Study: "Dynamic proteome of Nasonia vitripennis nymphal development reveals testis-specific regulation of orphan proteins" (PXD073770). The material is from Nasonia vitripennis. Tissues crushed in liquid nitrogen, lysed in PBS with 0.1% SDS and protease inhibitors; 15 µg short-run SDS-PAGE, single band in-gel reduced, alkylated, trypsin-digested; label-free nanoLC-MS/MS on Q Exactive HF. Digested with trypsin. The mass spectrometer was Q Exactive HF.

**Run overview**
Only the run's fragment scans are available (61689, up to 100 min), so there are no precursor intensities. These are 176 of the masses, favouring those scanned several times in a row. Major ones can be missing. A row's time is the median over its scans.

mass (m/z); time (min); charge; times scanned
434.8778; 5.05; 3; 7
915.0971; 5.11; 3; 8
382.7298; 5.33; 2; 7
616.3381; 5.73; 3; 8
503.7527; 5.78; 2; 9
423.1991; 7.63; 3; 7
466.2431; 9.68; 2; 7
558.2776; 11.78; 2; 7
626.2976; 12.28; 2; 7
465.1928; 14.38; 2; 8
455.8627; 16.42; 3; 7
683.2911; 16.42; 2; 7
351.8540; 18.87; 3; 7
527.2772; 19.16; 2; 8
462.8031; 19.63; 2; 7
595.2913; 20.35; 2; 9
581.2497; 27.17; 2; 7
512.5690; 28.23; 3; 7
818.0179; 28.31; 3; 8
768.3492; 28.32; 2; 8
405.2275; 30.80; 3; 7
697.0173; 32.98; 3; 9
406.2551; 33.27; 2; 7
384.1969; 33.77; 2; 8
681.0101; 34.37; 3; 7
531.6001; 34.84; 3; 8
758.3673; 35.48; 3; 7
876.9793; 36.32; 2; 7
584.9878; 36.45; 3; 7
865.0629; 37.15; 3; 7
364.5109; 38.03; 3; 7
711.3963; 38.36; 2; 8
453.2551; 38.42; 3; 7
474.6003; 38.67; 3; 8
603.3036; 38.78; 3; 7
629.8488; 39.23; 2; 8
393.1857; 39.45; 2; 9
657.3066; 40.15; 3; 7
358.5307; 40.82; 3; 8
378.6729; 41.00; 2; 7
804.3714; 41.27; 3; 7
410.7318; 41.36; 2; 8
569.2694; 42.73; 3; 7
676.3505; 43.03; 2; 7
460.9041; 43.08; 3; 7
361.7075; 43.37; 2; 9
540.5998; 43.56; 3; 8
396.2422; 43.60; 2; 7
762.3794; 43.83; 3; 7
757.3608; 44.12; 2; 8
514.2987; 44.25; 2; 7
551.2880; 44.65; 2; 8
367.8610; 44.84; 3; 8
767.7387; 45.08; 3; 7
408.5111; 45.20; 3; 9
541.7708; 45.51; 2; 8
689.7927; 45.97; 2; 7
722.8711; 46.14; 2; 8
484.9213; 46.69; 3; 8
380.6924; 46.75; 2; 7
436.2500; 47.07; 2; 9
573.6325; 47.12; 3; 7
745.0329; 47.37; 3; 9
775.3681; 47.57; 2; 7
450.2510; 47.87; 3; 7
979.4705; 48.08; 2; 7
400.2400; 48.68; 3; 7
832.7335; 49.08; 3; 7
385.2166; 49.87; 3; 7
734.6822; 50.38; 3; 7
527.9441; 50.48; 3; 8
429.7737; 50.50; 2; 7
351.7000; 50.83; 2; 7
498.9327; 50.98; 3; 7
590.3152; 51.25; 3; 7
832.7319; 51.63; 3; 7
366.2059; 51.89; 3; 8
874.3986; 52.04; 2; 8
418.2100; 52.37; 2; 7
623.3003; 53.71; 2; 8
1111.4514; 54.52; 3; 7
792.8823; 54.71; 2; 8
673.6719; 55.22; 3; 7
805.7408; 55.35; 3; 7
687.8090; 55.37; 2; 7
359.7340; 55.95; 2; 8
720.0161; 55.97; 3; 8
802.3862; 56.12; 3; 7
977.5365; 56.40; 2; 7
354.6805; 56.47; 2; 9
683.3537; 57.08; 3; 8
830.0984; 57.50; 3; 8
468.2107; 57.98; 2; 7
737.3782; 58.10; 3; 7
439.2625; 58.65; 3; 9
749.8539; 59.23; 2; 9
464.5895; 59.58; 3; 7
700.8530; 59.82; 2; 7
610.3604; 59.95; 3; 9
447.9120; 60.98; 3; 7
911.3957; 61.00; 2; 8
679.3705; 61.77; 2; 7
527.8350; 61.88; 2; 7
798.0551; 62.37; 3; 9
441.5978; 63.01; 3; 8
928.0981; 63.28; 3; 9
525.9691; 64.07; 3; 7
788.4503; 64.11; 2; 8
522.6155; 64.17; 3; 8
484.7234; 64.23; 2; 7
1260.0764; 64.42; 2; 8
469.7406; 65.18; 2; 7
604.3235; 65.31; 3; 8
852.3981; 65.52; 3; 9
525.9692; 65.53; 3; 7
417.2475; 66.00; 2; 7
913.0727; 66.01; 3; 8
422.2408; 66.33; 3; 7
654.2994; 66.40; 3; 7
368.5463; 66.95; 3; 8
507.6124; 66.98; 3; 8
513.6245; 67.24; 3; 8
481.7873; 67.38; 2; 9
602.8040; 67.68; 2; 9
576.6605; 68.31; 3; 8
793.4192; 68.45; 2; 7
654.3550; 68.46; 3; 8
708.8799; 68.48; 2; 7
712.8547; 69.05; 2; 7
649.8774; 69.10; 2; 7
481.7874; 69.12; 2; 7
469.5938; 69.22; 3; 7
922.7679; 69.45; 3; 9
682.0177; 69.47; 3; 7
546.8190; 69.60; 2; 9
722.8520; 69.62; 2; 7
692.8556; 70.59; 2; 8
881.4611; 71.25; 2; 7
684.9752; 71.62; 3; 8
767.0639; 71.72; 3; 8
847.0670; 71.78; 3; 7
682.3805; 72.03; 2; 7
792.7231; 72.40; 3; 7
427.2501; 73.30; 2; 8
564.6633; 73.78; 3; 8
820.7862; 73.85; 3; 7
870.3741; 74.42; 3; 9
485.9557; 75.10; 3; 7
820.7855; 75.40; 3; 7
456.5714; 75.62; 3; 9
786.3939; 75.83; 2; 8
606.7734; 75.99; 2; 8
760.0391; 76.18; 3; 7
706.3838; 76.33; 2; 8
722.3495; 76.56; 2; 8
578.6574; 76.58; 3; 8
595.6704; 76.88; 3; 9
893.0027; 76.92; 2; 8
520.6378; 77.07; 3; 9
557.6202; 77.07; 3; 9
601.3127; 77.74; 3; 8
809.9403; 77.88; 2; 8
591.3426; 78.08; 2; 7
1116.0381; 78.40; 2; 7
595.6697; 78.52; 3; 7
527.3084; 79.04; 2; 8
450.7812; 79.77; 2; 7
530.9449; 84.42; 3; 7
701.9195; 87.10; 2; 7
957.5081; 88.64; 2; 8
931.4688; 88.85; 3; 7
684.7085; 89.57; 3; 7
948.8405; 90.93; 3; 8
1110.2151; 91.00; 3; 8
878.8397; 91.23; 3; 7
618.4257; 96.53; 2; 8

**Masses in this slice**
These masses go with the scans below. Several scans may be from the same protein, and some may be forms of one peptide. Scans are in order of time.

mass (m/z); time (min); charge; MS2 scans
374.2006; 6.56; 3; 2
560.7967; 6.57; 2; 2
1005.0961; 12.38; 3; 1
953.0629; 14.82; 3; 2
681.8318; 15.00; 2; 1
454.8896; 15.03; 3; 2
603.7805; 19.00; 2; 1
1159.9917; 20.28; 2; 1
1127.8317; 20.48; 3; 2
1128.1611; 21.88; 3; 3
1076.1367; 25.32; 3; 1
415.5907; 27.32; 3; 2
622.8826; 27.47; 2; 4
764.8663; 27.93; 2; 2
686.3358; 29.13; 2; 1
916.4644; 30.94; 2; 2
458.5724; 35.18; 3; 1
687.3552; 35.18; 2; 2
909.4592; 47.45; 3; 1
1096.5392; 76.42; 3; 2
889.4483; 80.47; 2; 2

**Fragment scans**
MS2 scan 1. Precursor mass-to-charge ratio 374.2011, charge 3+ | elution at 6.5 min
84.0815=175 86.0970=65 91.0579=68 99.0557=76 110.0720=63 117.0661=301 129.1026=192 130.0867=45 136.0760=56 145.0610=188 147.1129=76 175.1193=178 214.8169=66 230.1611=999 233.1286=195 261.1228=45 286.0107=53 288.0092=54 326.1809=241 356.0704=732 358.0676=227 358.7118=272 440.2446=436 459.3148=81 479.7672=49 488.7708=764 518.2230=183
Matched peaks: 84.0815 is imm(K-NH3); 117.0661 is a2; 136.0760 is imm(Y); 145.0610 is b2; 175.1193 is y1; 230.1611 is y3++; 233.1286 is internal PY-CO; 261.1228 is internal PY; 326.1809 is y8+++; 358.7118 is y6++; 440.2446 is y7++; 459.3148 is y3; 479.7672 is y8-H2O++; 488.7708 is y8++; 518.2230 is internal PYAAD
Candidates: {"GSPYAADKRR": "very strong, 99%"}
From: CSD domain-containing protein (A0A7M7QLH7)

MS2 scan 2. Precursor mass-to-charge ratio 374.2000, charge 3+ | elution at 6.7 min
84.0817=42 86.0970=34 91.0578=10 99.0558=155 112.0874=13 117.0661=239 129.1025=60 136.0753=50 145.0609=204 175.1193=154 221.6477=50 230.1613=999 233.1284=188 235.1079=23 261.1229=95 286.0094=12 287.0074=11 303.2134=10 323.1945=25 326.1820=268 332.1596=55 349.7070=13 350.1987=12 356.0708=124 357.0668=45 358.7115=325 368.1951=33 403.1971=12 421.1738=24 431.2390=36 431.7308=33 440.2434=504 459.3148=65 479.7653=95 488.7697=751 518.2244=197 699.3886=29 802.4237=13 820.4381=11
The same precursor as scan 1 and at about the same time. Recurring here: scan 1's b2, y1, y3, y3++, y6++, y7++, y8++ and y8+++.
Matched peaks: 84.0817 is imm(K-NH3); 112.0874 is imm(R-NH3); 117.0661 is a2; 136.0753 is imm(Y); 145.0609 is b2; 175.1193 is y1; 221.6477 is y3-NH3++; 230.1613 is y3++; 233.1284 is internal PY-CO; 235.1079 is internal YA; 261.1229 is internal PY; 323.1945 is y5++; 326.1820 is y8+++; 332.1596 is internal PYA; 349.7070 is y6-H2O++; 350.1987 is y6-NH3++; 358.7115 is y6++; 368.1951 is prec-H2O+++; 403.1971 is internal PYAA; 421.1738 is internal YAAD; 431.2390 is y7-H2O++; 431.7308 is y7-NH3++; 440.2434 is y7++; 459.3148 is y3; 479.7653 is y8-H2O++; 488.7697 is y8++; 518.2244 is internal PYAAD; 699.3886 is y6-NH3
Candidates: {"GSPYAADKRR": "very strong, 99%"}
From: CSD domain-containing protein (A0A7M7QLH7)

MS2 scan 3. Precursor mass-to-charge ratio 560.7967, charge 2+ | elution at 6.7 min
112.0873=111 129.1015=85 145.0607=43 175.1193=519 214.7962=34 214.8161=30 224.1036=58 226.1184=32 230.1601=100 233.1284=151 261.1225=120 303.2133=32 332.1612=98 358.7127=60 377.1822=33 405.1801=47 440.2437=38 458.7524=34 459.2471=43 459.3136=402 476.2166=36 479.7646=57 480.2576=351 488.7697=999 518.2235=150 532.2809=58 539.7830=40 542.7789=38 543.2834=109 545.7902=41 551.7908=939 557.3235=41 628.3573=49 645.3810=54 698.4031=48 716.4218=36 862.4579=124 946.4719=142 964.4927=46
The same neutral mass as scan 2, at another charge and at about the same time. Recurring here: that scan's b2, y1, y3, y6++, y7++ and y8++.
Matched peaks: 112.0873 is imm(R-NH3); 145.0607 is b2; 175.1193 is y1; 224.1036 is b3-H2O; 233.1284 is internal PY-CO; 261.1225 is internal PY; 332.1612 is internal PYA; 358.7127 is y6++; 377.1822 is a4; 405.1801 is b4; 440.2437 is y7++; 459.3136 is y3; 476.2166 is b5; 479.7646 is y8-H2O++; 480.2576 is y8-NH3++; 488.7697 is y8++; 518.2235 is internal PYAAD; 532.2809 is y9++; 551.7908 is prec-H2O++; 557.3235 is y4-NH3; 628.3573 is y5-NH3; 645.3810 is y5; 698.4031 is y6-H2O; 716.4218 is y6; 862.4579 is y7-NH3; 946.4719 is b9
Candidates: {"GSPYAADKRR": "very strong, 99%"}
From: CSD domain-containing protein (A0A7M7QLH7)

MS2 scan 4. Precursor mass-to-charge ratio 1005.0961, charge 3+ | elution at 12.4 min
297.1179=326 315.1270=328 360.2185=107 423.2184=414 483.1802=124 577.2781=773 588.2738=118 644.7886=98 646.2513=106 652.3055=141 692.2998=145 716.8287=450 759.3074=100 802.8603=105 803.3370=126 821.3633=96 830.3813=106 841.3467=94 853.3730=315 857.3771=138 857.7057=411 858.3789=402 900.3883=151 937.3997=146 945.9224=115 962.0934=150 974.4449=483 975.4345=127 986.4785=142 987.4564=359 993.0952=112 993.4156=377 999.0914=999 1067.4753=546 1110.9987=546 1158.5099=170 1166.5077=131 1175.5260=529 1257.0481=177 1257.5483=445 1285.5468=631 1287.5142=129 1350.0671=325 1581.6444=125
Matched peaks: 297.1179 is b3-H2O; 315.1270 is b3; 423.2184 is y8++; 483.1802 is b5-H2O; 588.2738 is y12++; 646.2513 is b6-H2O; 652.3055 is y13++; 716.8287 is y14++; 802.8603 is y16++; 853.3730 is y17++; 900.3883 is y27+++; 945.9224 is y19++; 974.4449 is y20++; 999.0914 is prec-H2O+++; 1067.4753 is y22++; 1110.9987 is y23++; 1158.5099 is y12-NH3; 1166.5077 is y24-H2O++; 1175.5260 is y24++; 1257.0481 is y25++; 1257.5483 is y25++ 13C; 1285.5468 is y26++; 1350.0671 is y27++; 1581.6444 is b16
Candidates: {"EGQEGYESGEGGKTGDEQSGGEGGGSQQRR": "strong, 90%"}
From: CSD domain-containing protein (A0A7M7QLH7)

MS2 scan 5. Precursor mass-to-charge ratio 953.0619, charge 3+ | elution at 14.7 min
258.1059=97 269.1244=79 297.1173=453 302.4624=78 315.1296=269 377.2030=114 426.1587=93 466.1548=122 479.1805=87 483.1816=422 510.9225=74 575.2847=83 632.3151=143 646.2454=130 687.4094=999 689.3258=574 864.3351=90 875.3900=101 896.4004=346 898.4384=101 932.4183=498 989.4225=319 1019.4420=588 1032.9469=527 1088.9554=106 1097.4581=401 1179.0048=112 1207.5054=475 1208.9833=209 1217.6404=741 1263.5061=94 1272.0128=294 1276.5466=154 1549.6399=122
Compared with scan 4, the neutral mass is about 156.10 Da lighter. Recurring here: scan 4's b3. Moved by the same mass, divided by the ion's charge: scan 4's y20++ to 896.4004 (y19++ here), y22++ to 989.4225 (y21++ here), y23++ to 1032.9469 (y22++ here), y24++ to 1097.4581 (y23++ here), y25++ to 1179.0048 (y24++ here).
Matched peaks: 258.1059 is internal QE; 297.1173 is b3-H2O; 315.1296 is b3; 426.1587 is b4-H2O; 483.1816 is b5-H2O; 575.2847 is y5; 632.3151 is y6; 646.2454 is b6-H2O; 689.3258 is y7; 875.3900 is y9; 896.4004 is y19++; 932.4183 is y10; 989.4225 is y21++; 1019.4420 is y11; 1032.9469 is y22++; 1088.9554 is y23-NH3++; 1097.4581 is y23++; 1179.0048 is y24++; 1207.5054 is y25++; 1263.5061 is y26-NH3++; 1272.0128 is y26++; 1276.5466 is y13; 1549.6399 is y16
Candidates: {"EGQEGYESGEGGKTGDEQSGGEGGGSQQR": "very strong, 99%"}
From: CSD domain-containing protein (A0A7M7QLH7)

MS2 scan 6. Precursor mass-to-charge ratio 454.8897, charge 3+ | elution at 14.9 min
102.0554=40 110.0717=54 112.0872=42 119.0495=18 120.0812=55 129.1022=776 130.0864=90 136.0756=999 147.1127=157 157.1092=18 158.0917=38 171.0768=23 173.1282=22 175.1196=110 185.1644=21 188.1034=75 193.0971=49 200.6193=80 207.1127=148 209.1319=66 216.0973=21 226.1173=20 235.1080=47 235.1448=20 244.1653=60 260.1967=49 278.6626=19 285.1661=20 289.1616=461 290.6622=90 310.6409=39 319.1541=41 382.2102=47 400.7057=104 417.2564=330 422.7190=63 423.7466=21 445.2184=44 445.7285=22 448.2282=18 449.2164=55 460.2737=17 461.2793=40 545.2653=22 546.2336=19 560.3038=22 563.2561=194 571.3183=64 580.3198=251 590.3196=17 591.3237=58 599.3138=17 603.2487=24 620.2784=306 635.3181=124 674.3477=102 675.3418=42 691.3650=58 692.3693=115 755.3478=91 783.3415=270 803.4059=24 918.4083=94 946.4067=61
Matched peaks: 112.0872 is imm(R-NH3); 136.0756 is imm(Y); 157.1092 is y1-H2O; 158.0917 is y1-NH3; 175.1196 is y1; 200.6193 is y4-NH3++; 209.1319 is y4++; 285.1661 is b2; 289.1616 is y3; 290.6622 is y5++; 310.6409 is b5++; 400.7057 is y7++; 417.2564 is y4; 448.2282 is b3; 449.2164 is prec-NH3+++; 546.2336 is b4-NH3; 563.2561 is b4; 580.3198 is y5; 603.2487 is b5-NH3; 620.2784 is b5; 755.3478 is a6; 783.3415 is b6; 918.4083 is a7; 946.4067 is b7
Candidates: {"RQYDGYYKGGR": "very strong, 99%"}
From: CSD domain-containing protein (A0A7M7QLH7)

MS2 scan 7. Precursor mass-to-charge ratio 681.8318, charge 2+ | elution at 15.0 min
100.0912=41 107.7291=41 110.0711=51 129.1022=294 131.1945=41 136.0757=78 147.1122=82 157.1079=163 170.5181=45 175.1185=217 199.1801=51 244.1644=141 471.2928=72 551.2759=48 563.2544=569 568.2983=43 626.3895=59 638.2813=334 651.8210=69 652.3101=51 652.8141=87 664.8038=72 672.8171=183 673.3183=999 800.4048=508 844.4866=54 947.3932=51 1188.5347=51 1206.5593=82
Matched peaks: 136.0757 is imm(Y); 157.1079 is y1-H2O; 175.1185 is y1; 563.2544 is b4; 672.8171 is prec-H2O++; 673.3183 is prec-NH3++; 800.4048 is y7; 1188.5347 is b10; 1206.5593 is y10
Candidates: {"RQYDGYYKGGR": "strong, 90%"}
From: CSD domain-containing protein (A0A7M7QLH7)

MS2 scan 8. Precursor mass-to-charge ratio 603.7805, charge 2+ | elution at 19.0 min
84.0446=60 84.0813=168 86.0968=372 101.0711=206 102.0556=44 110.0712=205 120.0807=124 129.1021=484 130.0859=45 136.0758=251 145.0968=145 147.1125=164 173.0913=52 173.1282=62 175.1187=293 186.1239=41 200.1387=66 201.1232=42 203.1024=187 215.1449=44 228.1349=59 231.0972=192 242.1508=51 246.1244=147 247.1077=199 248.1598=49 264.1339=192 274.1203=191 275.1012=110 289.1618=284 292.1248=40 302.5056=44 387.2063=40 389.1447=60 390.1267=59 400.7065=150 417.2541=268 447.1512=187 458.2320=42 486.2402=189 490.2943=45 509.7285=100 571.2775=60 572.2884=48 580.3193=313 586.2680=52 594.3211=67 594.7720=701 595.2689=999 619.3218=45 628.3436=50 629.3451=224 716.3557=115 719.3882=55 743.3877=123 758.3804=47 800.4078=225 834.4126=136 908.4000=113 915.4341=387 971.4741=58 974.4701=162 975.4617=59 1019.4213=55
Relative to scan 6, this peptide measures about 156.10 Da lighter. The peaks in common include that scan's y1, y3, y4, y5 and y7++. Shifted by that mass: scan 6's b3 to 292.1248 (b2 here).
Matched peaks: 84.0446 is imm(Q-NH3); 84.0813 is imm(K-NH3); 101.0711 is a1; 136.0758 is imm(Y); 175.1187 is y1; 186.1239 is internal KG; 264.1339 is a2; 274.1203 is b2-H2O; 275.1012 is b2-NH3; 289.1618 is y3; 292.1248 is b2; 389.1447 is b3-H2O; 390.1267 is b3-NH3; 400.7065 is y7++; 417.2541 is y4; 447.1512 is b4-NH3; 580.3193 is y5; 594.7720 is prec-H2O++; 595.2689 is prec-NH3++; 743.3877 is y6; 800.4078 is y7; 915.4341 is y8
Candidates: {"QYDGYYKGGR": "very strong, 99%"}
From: CSD domain-containing protein (A0A7M7QLH7)

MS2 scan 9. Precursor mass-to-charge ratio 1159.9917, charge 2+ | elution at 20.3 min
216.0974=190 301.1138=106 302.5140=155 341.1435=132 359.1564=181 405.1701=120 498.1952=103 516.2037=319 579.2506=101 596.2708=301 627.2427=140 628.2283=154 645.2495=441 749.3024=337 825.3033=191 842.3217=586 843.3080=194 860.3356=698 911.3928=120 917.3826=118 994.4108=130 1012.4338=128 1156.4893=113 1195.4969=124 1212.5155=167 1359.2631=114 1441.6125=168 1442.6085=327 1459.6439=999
Matched peaks: 216.0974 is b2; 301.1138 is internal QDG; 359.1564 is y4-H2O; 498.1952 is b5-H2O; 516.2037 is b5; 627.2427 is b6-H2O; 628.2283 is b6-NH3; 645.2495 is b6; 842.3217 is b8-H2O; 843.3080 is b8-NH3; 860.3356 is b8; 917.3826 is y10-H2O; 1156.4893 is b11; 1441.6125 is y15-H2O; 1442.6085 is y15-NH3; 1459.6439 is y15
Candidates: {"SQDGQESQPAQNNASNNTAEGTA": "weak, 60%", "something else": "weak, 40%"}
From: a variant or close relative of CSD domain-containing protein (A0A7M7QLH7), if the peptide is right

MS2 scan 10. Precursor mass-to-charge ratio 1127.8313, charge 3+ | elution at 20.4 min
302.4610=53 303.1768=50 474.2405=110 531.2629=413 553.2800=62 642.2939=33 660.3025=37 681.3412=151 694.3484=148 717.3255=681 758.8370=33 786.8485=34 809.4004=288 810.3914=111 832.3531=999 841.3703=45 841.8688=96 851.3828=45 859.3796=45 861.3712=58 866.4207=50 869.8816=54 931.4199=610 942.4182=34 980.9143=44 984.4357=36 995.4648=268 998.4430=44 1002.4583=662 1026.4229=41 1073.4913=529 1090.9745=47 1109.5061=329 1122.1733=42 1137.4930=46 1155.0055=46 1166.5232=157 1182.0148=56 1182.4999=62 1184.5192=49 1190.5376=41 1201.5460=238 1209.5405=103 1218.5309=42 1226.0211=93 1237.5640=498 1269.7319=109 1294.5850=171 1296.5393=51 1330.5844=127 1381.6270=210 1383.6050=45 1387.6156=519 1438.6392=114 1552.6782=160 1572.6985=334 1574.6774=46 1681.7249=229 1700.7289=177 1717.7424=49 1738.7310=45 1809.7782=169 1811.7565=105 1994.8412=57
Matched peaks: 303.1768 is y2; 474.2405 is y4; 531.2629 is y5; 553.2800 is b6; 642.2939 is y6-H2O; 660.3025 is y6; 681.3412 is b7; 717.3255 is y7; 786.8485 is y16++; 809.4004 is b8; 832.3531 is y8; 841.3703 is b18++; 841.8688 is y18-H2O++; 861.3712 is b19-NH3++; 866.4207 is b9; 869.8816 is b19++; 931.4199 is y9; 984.4357 is y10-H2O; 995.4648 is b10; 1002.4583 is y10; 1073.4913 is y11; 1090.9745 is b24++; 1109.5061 is b11; 1155.0055 is b25++; 1166.5232 is b12; 1184.5192 is y12-NH3; 1201.5460 is y12; 1226.0211 is b27++; 1237.5640 is b13; 1294.5850 is b14; 1330.5844 is y13; 1381.6270 is b15; 1387.6156 is y14; 1438.6392 is b16; 1552.6782 is b17; 1572.6985 is y16; 1681.7249 is b18; 1738.7310 is b19; 1809.7782 is b20; 1994.8412 is b22
Candidates: {"RGPGGQQQGENGAGSGNEGAGQGEQAAVDGEGGNQR": "very strong, 99%"}
From: CSD domain-containing protein (A0A7M7QLH7)

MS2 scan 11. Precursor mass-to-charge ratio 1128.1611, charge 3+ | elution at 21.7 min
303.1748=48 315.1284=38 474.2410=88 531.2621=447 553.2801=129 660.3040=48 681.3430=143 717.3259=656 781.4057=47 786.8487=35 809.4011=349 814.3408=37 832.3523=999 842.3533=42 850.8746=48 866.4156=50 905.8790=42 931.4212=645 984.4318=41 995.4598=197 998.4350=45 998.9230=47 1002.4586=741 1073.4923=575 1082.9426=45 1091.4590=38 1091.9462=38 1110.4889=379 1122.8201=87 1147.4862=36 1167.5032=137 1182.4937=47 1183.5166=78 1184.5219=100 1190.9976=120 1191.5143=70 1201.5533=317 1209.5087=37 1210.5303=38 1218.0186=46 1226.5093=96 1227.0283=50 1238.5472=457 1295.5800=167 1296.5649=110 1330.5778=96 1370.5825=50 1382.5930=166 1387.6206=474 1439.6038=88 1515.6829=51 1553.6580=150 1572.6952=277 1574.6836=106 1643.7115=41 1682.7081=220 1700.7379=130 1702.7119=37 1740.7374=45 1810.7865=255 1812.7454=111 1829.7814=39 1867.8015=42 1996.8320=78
Compared with scan 10, the neutral mass is about 0.99 Da heavier. Recurring here: that scan's y9, y10, y11, y12, y13, y14, y16 and y16++. Moved by the same mass: that scan's b11 to 1110.4889, b12 to 1167.5032, b13 to 1238.5472, b14 to 1295.5800, b15 to 1382.5930.
Matched peaks: 303.1748 is y2; 315.1284 is internal QGE; 474.2410 is y4; 531.2621 is y5; 553.2801 is b6; 660.3040 is y6; 681.3430 is b7; 717.3259 is y7; 781.4057 is a8; 786.8487 is y16++; 809.4011 is b8; 814.3408 is y8-H2O; 832.3523 is y8; 842.3533 is y18-NH3++; 850.8746 is y18++; 866.4156 is b9; 905.8790 is b20++; 931.4212 is y9; 984.4318 is y10-H2O; 995.4598 is b10; 998.4350 is b22++; 1002.4586 is y10; 1073.4923 is y11; 1082.9426 is b24-NH3++; 1091.4590 is b24++; 1110.4889 is b11; 1167.5032 is b12; 1182.4937 is b26-NH3++; 1184.5219 is y12-NH3; 1190.9976 is b26++; 1201.5533 is y12; 1218.0186 is b27-NH3++; 1226.5093 is b27++; 1238.5472 is b13; 1295.5800 is b14; 1330.5778 is y13; 1370.5825 is y14-NH3; 1382.5930 is b15; 1387.6206 is y14; 1439.6038 is b16; 1515.6829 is y15; 1553.6580 is b17; 1572.6952 is y16; 1643.7115 is y17; 1682.7081 is b18; 1700.7379 is y18; 1810.7865 is b20; 1812.7454 is y19-NH3; 1829.7814 is y19; 1867.8015 is b21
Candidates: {"RGPGGQQQGEN[Deamidated]GAGSGNEGAGQGEQAAVDGEGGNQR": "very strong, 99%"}
From: CSD domain-containing protein (A0A7M7QLH7)

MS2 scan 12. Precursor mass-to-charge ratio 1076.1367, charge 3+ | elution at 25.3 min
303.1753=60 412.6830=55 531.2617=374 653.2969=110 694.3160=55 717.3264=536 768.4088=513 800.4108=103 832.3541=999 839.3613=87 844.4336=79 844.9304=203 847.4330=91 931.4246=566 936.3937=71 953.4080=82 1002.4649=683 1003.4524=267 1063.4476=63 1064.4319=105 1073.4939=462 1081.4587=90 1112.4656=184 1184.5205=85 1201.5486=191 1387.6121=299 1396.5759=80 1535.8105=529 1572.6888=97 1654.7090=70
Matched peaks: 303.1753 is y2; 531.2617 is y5; 653.2969 is b7; 694.3160 is y14++; 717.3264 is y7; 832.3541 is y8; 839.3613 is b9; 931.4246 is y9; 936.3937 is b10-NH3; 953.4080 is b10; 1002.4649 is y10; 1063.4476 is b12-H2O; 1064.4319 is b12-NH3; 1073.4939 is y11; 1081.4587 is b12; 1184.5205 is y12-NH3; 1201.5486 is y12; 1387.6121 is y14; 1396.5759 is b16; 1572.6888 is y16
Candidates: {"GPGGQQQGENGAGSGNEGAGQGEQAAVDGEGGNQR picked at isotope +1": "strong, 90%"}
From: CSD domain-containing protein (A0A7M7QLH7)

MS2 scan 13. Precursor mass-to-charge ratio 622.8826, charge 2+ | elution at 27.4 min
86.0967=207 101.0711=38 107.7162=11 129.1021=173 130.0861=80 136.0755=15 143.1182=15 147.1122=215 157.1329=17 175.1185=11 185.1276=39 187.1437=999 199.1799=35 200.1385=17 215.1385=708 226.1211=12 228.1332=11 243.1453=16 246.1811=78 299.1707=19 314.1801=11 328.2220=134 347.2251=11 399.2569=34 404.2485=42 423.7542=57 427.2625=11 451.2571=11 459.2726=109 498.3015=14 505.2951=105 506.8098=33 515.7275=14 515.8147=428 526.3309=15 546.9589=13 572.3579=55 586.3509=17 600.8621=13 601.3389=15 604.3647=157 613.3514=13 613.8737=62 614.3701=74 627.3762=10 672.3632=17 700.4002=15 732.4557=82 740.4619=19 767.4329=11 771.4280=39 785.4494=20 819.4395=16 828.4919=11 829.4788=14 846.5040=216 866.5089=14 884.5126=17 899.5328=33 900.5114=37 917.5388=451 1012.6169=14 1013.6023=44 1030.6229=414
Matched peaks: 86.0967 is imm(L/I); 129.1021 is y1-H2O; 130.0861 is y1-NH3; 147.1122 is y1; 157.1329 is internal IA-CO; 185.1276 is internal IA; 187.1437 is a2; 215.1385 is b2; 243.1453 is internal NK; 246.1811 is y2; 299.1707 is internal IAN; 314.1801 is internal ANK; 328.2220 is b3; 347.2251 is y3; 399.2569 is b4; 404.2485 is y4; 423.7542 is y8++; 427.2625 is internal IANK; 459.2726 is y9++; 505.2951 is y5; 506.8098 is y10-H2O++; 515.8147 is y10++; 572.3579 is y11++; 586.3509 is y6-H2O; 604.3647 is y6; 613.8737 is prec-H2O++; 614.3701 is prec-NH3++; 732.4557 is y7; 740.4619 is b7; 828.4919 is y8-H2O; 829.4788 is y8-NH3; 846.5040 is y8; 899.5328 is y9-H2O; 900.5114 is y9-NH3; 917.5388 is y9; 1012.6169 is y10-H2O; 1013.6023 is y10-NH3; 1030.6229 is y10
Candidates: {"TIIANKVTGTVK": "very strong, 99%"}
From: CSD domain-containing protein (A0A7M7QLH7)

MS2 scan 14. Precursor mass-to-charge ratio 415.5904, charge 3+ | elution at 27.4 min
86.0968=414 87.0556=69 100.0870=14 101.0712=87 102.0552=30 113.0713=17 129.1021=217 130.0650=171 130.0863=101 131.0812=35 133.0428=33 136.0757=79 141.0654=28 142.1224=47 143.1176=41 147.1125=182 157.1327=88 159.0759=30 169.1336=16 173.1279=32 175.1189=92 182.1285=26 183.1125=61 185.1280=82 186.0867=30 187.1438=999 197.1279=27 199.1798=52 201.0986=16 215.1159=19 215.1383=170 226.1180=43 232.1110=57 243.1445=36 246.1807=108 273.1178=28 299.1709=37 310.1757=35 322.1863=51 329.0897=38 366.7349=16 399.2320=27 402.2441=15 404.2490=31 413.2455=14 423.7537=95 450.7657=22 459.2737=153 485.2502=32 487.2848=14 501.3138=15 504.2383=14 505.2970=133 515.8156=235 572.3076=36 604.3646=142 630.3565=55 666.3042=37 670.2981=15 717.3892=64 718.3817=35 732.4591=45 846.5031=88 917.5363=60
Same neutral mass as scan 13, in a different charge state and at about the same time. Recurring here: scan 13's y5, y6, y7, y8, y8++, y9, y9++ and y10++.
Matched peaks: 86.0968 is imm(L/I); 87.0556 is imm(N); 129.1021 is y1-H2O; 130.0863 is y1-NH3; 131.0812 is internal TG-CO; 141.0654 is internal TG-H2O; 147.1125 is y1; 157.1327 is internal IA-CO; 159.0759 is internal TG; 185.1280 is internal IA; 186.0867 is internal AN; 187.1438 is a2; 197.1279 is b2-H2O; 215.1383 is b2; 243.1445 is internal NK; 246.1807 is y2; 299.1709 is internal IAN; 366.7349 is y7++; 404.2490 is y4; 423.7537 is y8++; 459.2737 is y9++; 487.2848 is y5-H2O; 505.2970 is y5; 515.8156 is y10++; 604.3646 is y6; 732.4591 is y7; 846.5031 is y8; 917.5363 is y9
Candidates: {"TIIANKVTGTVK": "very strong, 99%"}
From: CSD domain-containing protein (A0A7M7QLH7)

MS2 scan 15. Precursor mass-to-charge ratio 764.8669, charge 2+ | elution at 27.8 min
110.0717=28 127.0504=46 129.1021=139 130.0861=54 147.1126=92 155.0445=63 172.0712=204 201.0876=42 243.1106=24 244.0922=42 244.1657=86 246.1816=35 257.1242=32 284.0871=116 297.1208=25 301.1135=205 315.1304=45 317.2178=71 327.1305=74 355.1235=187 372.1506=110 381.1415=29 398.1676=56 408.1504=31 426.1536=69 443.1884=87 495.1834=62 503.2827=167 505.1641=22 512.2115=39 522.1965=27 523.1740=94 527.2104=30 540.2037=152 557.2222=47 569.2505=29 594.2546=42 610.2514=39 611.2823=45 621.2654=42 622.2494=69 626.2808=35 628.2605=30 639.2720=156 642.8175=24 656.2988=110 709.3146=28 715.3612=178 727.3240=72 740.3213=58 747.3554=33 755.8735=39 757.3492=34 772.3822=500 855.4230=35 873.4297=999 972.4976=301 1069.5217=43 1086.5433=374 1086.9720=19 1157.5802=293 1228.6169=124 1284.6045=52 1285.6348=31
Matched peaks: 129.1021 is y1-H2O; 130.0861 is y1-NH3; 147.1126 is y1; 155.0445 is b2-NH3; 172.0712 is b2; 201.0876 is internal EA; 244.0922 is internal NE; 246.1816 is y2; 257.1242 is internal AAN; 284.0871 is b3-NH3; 297.1208 is internal NEA-H2O; 301.1135 is b3; 315.1304 is internal NEA; 317.2178 is y3; 327.1305 is internal GPDG; 355.1235 is b4-NH3; 372.1506 is b4; 443.1884 is b5; 503.2827 is y5; 540.2037 is b6-NH3; 639.2720 is b7-NH3; 656.2988 is b7; 715.3612 is y7; 740.3213 is b8-NH3; 757.3492 is b8; 772.3822 is y8; 855.4230 is y9-H2O; 873.4297 is y9; 972.4976 is y10; 1069.5217 is y11-NH3; 1086.5433 is y11; 1157.5802 is y12; 1228.6169 is y13
Candidates: {"GNEAANVTGPDGEAVK": "very strong, 99%"}
From: CSD domain-containing protein (A0A7M7QLH7)

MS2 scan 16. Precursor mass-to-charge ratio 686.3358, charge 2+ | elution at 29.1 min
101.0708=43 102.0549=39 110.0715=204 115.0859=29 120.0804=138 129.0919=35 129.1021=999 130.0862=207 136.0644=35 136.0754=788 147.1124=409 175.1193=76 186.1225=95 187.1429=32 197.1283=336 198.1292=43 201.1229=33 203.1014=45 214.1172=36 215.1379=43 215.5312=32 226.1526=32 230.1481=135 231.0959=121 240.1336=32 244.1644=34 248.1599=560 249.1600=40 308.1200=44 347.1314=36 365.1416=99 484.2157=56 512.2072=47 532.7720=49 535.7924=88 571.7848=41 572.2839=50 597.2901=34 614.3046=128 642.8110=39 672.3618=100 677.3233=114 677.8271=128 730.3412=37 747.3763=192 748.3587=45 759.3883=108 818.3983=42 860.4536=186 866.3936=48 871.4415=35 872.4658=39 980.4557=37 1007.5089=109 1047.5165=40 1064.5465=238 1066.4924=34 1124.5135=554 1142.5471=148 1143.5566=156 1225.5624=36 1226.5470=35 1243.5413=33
Matched peaks: 120.0804 is imm(F); 129.1021 is y1-H2O; 130.0862 is y1-NH3; 136.0754 is imm(Y); 147.1124 is y1; 230.1481 is y2-H2O; 248.1599 is y2; 308.1200 is b3; 347.1314 is b4-H2O; 365.1416 is b4; 484.2157 is a5; 512.2072 is b5; 532.7720 is y9++; 614.3046 is y10++; 642.8110 is y11++; 677.3233 is prec-H2O++; 677.8271 is prec-NH3++; 730.3412 is y6-NH3; 747.3763 is y6; 860.4536 is y7; 1007.5089 is y8; 1047.5165 is y9-NH3; 1064.5465 is y9; 1124.5135 is b10; 1225.5624 is b11
Candidates: {"SGYGFINRNDTK": "very strong, 99%"}
From: CSD domain-containing protein (A0A7M7QLH7)

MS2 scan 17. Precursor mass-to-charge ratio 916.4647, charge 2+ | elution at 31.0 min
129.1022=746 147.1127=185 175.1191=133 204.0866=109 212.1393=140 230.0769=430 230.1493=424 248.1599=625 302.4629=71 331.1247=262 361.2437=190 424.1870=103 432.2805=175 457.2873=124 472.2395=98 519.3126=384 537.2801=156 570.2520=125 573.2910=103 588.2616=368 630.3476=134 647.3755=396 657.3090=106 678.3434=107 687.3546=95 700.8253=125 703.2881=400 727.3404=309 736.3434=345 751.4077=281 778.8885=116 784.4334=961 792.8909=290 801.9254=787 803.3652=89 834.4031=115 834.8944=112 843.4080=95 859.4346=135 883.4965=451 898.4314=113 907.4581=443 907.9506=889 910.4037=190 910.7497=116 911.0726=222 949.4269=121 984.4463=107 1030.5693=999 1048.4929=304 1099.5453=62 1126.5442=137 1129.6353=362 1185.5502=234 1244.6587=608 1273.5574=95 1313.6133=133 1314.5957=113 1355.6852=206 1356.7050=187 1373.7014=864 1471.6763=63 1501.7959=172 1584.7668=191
Matched peaks: 129.1022 is y1-H2O; 147.1127 is y1; 230.0769 is b2; 230.1493 is y2-H2O; 248.1599 is y2; 331.1247 is b3; 361.2437 is y3; 432.2805 is y4; 472.2395 is internal KEDV; 519.3126 is y5; 570.2520 is b5-H2O; 588.2616 is b5; 630.3476 is y6-NH3; 647.3755 is y6; 657.3090 is b11++; 678.3434 is y12-H2O++; 687.3546 is y12++; 700.8253 is b12++; 703.2881 is b6; 727.3404 is b13-H2O++; 736.3434 is b13++; 751.4077 is y13++; 784.4334 is y7; 792.8909 is b14++; 801.9254 is y14++; 834.4031 is b15-H2O++; 834.8944 is b15-NH3++; 843.4080 is b15++; 859.4346 is y15++; 883.4965 is y8; 907.4581 is prec-H2O++; 907.9506 is prec-NH3++; 949.4269 is b8; 1030.5693 is y9; 1048.4929 is b9; 1129.6353 is y10; 1185.5502 is b10; 1244.6587 is y11; 1313.6133 is b11; 1355.6852 is y12-H2O; 1373.7014 is y12; 1471.6763 is b13; 1501.7959 is y13; 1584.7668 is b14
Candidates: {"NDTKEDVFVHQSAITK": "very strong, 99%"}
From: CSD domain-containing protein (A0A7M7QLH7)

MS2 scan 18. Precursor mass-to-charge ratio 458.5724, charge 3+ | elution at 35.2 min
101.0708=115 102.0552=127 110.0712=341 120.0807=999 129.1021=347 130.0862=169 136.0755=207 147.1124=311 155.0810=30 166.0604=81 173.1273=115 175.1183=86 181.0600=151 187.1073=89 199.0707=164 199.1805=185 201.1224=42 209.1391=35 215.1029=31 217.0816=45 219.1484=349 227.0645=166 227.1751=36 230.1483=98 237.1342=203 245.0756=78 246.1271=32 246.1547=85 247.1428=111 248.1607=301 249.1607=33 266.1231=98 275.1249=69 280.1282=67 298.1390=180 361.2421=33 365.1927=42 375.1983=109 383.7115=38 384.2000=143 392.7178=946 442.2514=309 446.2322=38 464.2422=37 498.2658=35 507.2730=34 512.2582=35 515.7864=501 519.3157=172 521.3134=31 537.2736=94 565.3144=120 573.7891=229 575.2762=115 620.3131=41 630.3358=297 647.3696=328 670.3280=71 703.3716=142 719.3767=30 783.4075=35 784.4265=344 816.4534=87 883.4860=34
Against scan 17, this peptide measures about 458.22 Da lighter. The peaks in common include scan 17's y1, y2, y3, y5, y6, y7 and y8. Shifted by that mass: that scan's b6 to 245.0756 (b2 here).
Matched peaks: 101.0708 is imm(Q); 102.0552 is a1; 110.0712 is imm(H); 120.0807 is imm(F); 129.1021 is y1-H2O; 130.0862 is y1-NH3; 147.1124 is y1; 187.1073 is internal DV-CO; 209.1391 is internal VH-CO; 215.1029 is internal DV; 217.0816 is a2; 219.1484 is internal VF-CO; 227.0645 is b2-H2O; 230.1483 is y2-H2O; 237.1342 is internal VH; 245.0756 is b2; 247.1428 is internal VF; 248.1607 is y2; 266.1231 is internal HQ; 361.2421 is y3; 365.1927 is internal VHQ; 383.7115 is y7-H2O++; 384.2000 is y7-NH3++; 392.7178 is y7++; 442.2514 is y8++; 507.2730 is y9-NH3++; 512.2582 is internal FVHQ; 515.7864 is y9++; 519.3157 is y5; 565.3144 is y10++; 630.3358 is y6-NH3; 647.3696 is y6; 784.4265 is y7; 883.4860 is y8
Candidates: {"EDVFVHQSAITK": "very strong, 99%"}
From: CSD domain-containing protein (A0A7M7QLH7)

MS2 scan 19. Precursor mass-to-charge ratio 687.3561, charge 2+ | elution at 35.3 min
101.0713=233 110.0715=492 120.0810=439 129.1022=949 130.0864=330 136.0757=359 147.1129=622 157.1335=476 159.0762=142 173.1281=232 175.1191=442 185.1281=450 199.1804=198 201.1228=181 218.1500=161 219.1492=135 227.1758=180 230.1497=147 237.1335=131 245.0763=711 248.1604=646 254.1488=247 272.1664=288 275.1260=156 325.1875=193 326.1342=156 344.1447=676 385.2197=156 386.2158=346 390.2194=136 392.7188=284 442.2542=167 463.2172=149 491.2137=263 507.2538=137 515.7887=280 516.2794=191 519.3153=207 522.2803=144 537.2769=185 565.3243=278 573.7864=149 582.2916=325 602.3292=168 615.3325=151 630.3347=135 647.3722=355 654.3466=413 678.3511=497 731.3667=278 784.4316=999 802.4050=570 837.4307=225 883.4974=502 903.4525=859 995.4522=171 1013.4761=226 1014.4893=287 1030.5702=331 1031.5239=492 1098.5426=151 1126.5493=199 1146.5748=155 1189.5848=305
The same neutral mass as scan 18, in a different charge state and at about the same time. Recurring here: that scan's y5, y6, y7, y7++, y8, y8++, y9++ and y10++.
Matched peaks: 101.0713 is imm(Q); 110.0715 is imm(H); 120.0810 is imm(F); 129.1022 is y1-H2O; 130.0864 is y1-NH3; 147.1129 is y1; 157.1335 is internal AI-CO; 159.0762 is internal SA; 185.1281 is internal AI; 230.1497 is y2-H2O; 237.1335 is internal VH; 245.0763 is b2; 248.1604 is y2; 326.1342 is b3-H2O; 344.1447 is b3; 392.7188 is y7++; 442.2542 is y8++; 463.2172 is a4; 491.2137 is b4; 515.7887 is y9++; 519.3153 is y5; 565.3243 is y10++; 647.3722 is y6; 678.3511 is prec-H2O++; 784.4316 is y7; 883.4974 is y8; 995.4522 is b9-H2O; 1013.4761 is b9; 1030.5702 is y9; 1126.5493 is b10
Candidates: {"EDVFVHQSAITK": "very strong, 99%"}
From: CSD domain-containing protein (A0A7M7QLH7)

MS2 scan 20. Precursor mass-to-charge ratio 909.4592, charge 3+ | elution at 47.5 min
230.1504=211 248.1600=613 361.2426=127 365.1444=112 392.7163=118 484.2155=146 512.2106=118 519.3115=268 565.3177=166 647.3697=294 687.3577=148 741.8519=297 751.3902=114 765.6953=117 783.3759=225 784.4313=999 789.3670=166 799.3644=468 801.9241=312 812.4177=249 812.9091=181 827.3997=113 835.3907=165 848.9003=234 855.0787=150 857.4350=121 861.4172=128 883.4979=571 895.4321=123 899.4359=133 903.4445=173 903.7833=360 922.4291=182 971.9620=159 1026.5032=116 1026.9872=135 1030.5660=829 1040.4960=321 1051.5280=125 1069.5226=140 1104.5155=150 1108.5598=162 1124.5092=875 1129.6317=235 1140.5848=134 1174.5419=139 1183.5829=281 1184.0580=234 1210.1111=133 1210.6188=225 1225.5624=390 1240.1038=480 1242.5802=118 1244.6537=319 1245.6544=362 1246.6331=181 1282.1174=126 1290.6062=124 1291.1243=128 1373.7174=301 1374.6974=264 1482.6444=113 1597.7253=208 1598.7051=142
Against scan 17, this peptide measures about 894.44 Da heavier. Shared peaks include scan 17's y8, y9, y10, y11, y12, y12++, y13++ and y14++. Shifted by that mass, divided by the ion's charge: that scan's b2 to 1124.5092 (b10 here), b3 to 1225.5624 (b11 here), b6 to 1597.7253 (b14 here), b11++ to 1104.5155 (b19++ here), b14++ to 1240.1038 (b22++ here).
Matched peaks: 230.1504 is y2-H2O; 248.1600 is y2; 361.2426 is y3; 365.1444 is b4; 392.7163 is y7++; 484.2155 is a5; 512.2106 is b5; 519.3115 is y5; 565.3177 is y10++; 647.3697 is y6; 687.3577 is y12++; 741.8519 is b13++; 751.3902 is y13++; 784.4313 is y7; 799.3644 is b14++; 801.9241 is y14++; 848.9003 is b15++; 883.4979 is y8; 895.4321 is b8; 903.4445 is prec-H2O+++; 903.7833 is prec-NH3+++; 922.4291 is b16++; 971.9620 is b17++; 1030.5660 is y9; 1040.4960 is b18++; 1051.5280 is y18++; 1104.5155 is b19++; 1124.5092 is b10; 1129.6317 is y10; 1174.5419 is b21-H2O++; 1210.1111 is y21++; 1210.6188 is y21++ 13C; 1225.5624 is b11; 1240.1038 is b22++; 1244.6537 is y11; 1245.6544 is y11 13C; 1282.1174 is b23-NH3++; 1290.6062 is b23++; 1373.7174 is y12; 1597.7253 is b14
Candidates: {"SGYGFINRNDTKEDVFVHQSAITK": "very strong, 99%"}
From: CSD domain-containing protein (A0A7M7QLH7)

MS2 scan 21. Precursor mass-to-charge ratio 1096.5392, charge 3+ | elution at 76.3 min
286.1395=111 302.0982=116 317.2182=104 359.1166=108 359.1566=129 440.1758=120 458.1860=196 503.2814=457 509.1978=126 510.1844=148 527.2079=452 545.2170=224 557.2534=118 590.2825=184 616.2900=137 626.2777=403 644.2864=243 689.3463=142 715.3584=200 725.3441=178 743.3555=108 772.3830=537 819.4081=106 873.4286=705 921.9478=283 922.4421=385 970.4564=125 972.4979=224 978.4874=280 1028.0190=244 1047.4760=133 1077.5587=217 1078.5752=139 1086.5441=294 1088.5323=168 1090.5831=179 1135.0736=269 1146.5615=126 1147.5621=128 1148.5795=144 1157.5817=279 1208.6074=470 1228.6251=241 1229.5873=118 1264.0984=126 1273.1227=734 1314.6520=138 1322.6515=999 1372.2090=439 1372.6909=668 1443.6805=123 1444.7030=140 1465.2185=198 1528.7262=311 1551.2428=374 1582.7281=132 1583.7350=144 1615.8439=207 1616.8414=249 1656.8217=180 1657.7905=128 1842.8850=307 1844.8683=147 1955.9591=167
Against scan 15, the neutral mass is about 1758.88 Da heavier. Shared peaks include scan 15's y5, y7, y8, y9, y10, y11, y12 and y13.
Matched peaks: 286.1395 is internal GEV; 302.0982 is internal DGE; 317.2182 is y3; 359.1166 is internal GDGE; 359.1566 is b4; 503.2814 is y5; 527.2079 is b6-H2O; 545.2170 is b6; 616.2900 is a7; 626.2777 is b7-H2O; 644.2864 is b7; 715.3584 is y7; 725.3441 is b8-H2O; 743.3555 is b8; 772.3830 is y8; 873.4286 is y9; 921.9478 is y19++; 922.4421 is y19++ 13C; 972.4979 is y10; 978.4874 is y20++; 1028.0190 is y21++; 1077.5587 is y22++; 1086.5441 is y11; 1135.0736 is y23++; 1157.5817 is y12; 1208.6074 is y24++; 1228.6251 is y13; 1273.1227 is y25++; 1322.6515 is y26++; 1372.2090 is y27++; 1465.2185 is y29++; 1528.7262 is y16; 1551.2428 is y31++; 1656.8217 is y17; 1842.8850 is y19; 1955.9591 is y20
Candidates: {"SVGDGEVVEFDVVIGEKGNEAANVTGPDGEAVK": "very strong, 99%"}
From: CSD domain-containing protein (A0A7M7QLH7)

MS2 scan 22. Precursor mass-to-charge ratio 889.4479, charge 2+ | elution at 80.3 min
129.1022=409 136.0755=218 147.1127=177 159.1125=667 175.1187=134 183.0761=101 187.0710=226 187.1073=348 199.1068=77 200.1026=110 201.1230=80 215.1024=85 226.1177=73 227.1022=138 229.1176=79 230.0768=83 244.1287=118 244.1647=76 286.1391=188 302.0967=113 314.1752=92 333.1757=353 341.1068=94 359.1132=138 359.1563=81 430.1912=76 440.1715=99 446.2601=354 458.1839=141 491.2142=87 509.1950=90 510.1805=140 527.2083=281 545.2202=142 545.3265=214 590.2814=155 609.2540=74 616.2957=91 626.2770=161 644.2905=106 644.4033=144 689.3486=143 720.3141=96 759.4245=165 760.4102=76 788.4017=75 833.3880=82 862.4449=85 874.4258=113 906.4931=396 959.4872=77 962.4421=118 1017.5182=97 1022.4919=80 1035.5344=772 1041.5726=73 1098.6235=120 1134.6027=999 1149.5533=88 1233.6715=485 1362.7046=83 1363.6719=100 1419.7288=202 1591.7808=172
Compared with scan 21, the neutral mass is about 1509.71 Da lighter. The peaks in common include scan 21's b4, b6 and b7. Moved by the same mass: scan 21's y17 to 147.1127 (y1 here), y19 to 333.1757 (y3 here).
Matched peaks: 129.1022 is y1-H2O; 147.1127 is y1; 159.1125 is a2; 187.0710 is internal GE; 187.1073 is b2; 201.1230 is internal EV-CO; 215.1024 is internal DV; 226.1177 is b3-H2O; 229.1176 is internal EV; 230.0768 is internal GDG; 244.1287 is b3; 286.1391 is internal GEV; 302.0967 is internal DGE; 333.1757 is y3; 359.1563 is b4; 446.2601 is y4; 491.2142 is internal VEFD; 527.2083 is b6-H2O; 545.2202 is b6; 545.3265 is y5; 616.2957 is a7; 626.2770 is b7-H2O; 644.2905 is b7; 644.4033 is y6; 759.4245 is y7; 906.4931 is y8; 1017.5182 is y9-H2O; 1035.5344 is y9; 1134.6027 is y10; 1233.6715 is y11; 1362.7046 is y12; 1419.7288 is y13; 1591.7808 is y15
Candidates: {"SVGDGEVVEFDVVIGEK": "very strong, 99%"}
From: CSD domain-containing protein (A0A7M7QLH7)

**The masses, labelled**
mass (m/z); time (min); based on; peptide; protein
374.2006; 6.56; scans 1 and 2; GSPYAADKRR; CSD domain-containing protein (A0A7M7QLH7)
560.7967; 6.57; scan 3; GSPYAADKRR; CSD domain-containing protein (A0A7M7QLH7)
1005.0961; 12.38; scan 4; EGQEGYESGEGGKTGDEQSGGEGGGSQQRR; CSD domain-containing protein (A0A7M7QLH7)
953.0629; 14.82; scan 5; EGQEGYESGEGGKTGDEQSGGEGGGSQQR; CSD domain-containing protein (A0A7M7QLH7)
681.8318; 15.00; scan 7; RQYDGYYKGGR; CSD domain-containing protein (A0A7M7QLH7)
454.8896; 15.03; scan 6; RQYDGYYKGGR; CSD domain-containing protein (A0A7M7QLH7)
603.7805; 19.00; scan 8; QYDGYYKGGR; CSD domain-containing protein (A0A7M7QLH7)
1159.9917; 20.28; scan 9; SQDGQESQPAQNNASNNTAEGTA (uncertain); a variant or close relative of CSD domain-containing protein (A0A7M7QLH7), if the peptide is right
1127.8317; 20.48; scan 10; RGPGGQQQGENGAGSGNEGAGQGEQAAVDGEGGNQR; CSD domain-containing protein (A0A7M7QLH7)
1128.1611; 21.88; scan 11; RGPGGQQQGEN[Deamidated]GAGSGNEGAGQGEQAAVDGEGGNQR; CSD domain-containing protein (A0A7M7QLH7)
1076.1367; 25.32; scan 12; GPGGQQQGENGAGSGNEGAGQGEQAAVDGEGGNQR picked at isotope +1; CSD domain-containing protein (A0A7M7QLH7)
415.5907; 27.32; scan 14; TIIANKVTGTVK; CSD domain-containing protein (A0A7M7QLH7)
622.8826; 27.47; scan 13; TIIANKVTGTVK; CSD domain-containing protein (A0A7M7QLH7)
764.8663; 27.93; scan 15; GNEAANVTGPDGEAVK; CSD domain-containing protein (A0A7M7QLH7)
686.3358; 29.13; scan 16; SGYGFINRNDTK; CSD domain-containing protein (A0A7M7QLH7)
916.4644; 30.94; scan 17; NDTKEDVFVHQSAITK; CSD domain-containing protein (A0A7M7QLH7)
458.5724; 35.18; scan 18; EDVFVHQSAITK; CSD domain-containing protein (A0A7M7QLH7)
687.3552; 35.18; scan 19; EDVFVHQSAITK; CSD domain-containing protein (A0A7M7QLH7)
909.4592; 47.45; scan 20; SGYGFINRNDTKEDVFVHQSAITK; CSD domain-containing protein (A0A7M7QLH7)
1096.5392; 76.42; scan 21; SVGDGEVVEFDVVIGEKGNEAANVTGPDGEAVK; CSD domain-containing protein (A0A7M7QLH7)
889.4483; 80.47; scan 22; SVGDGEVVEFDVVIGEK; CSD domain-containing protein (A0A7M7QLH7)

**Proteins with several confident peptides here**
- Scans 1, 2, 3, 4, 5, 6, 7, 8, 10, 11, 12, 13, 14, 15, 16, 17, 18, 19, 20, 21 and 22: 15 peptides of CSD domain-containing protein (A0A7M7QLH7). These scans cover residues 63-74, 80-103, 112-154, 176-205 and 210-256 of its 335 residues. Scan 9 may belong here too.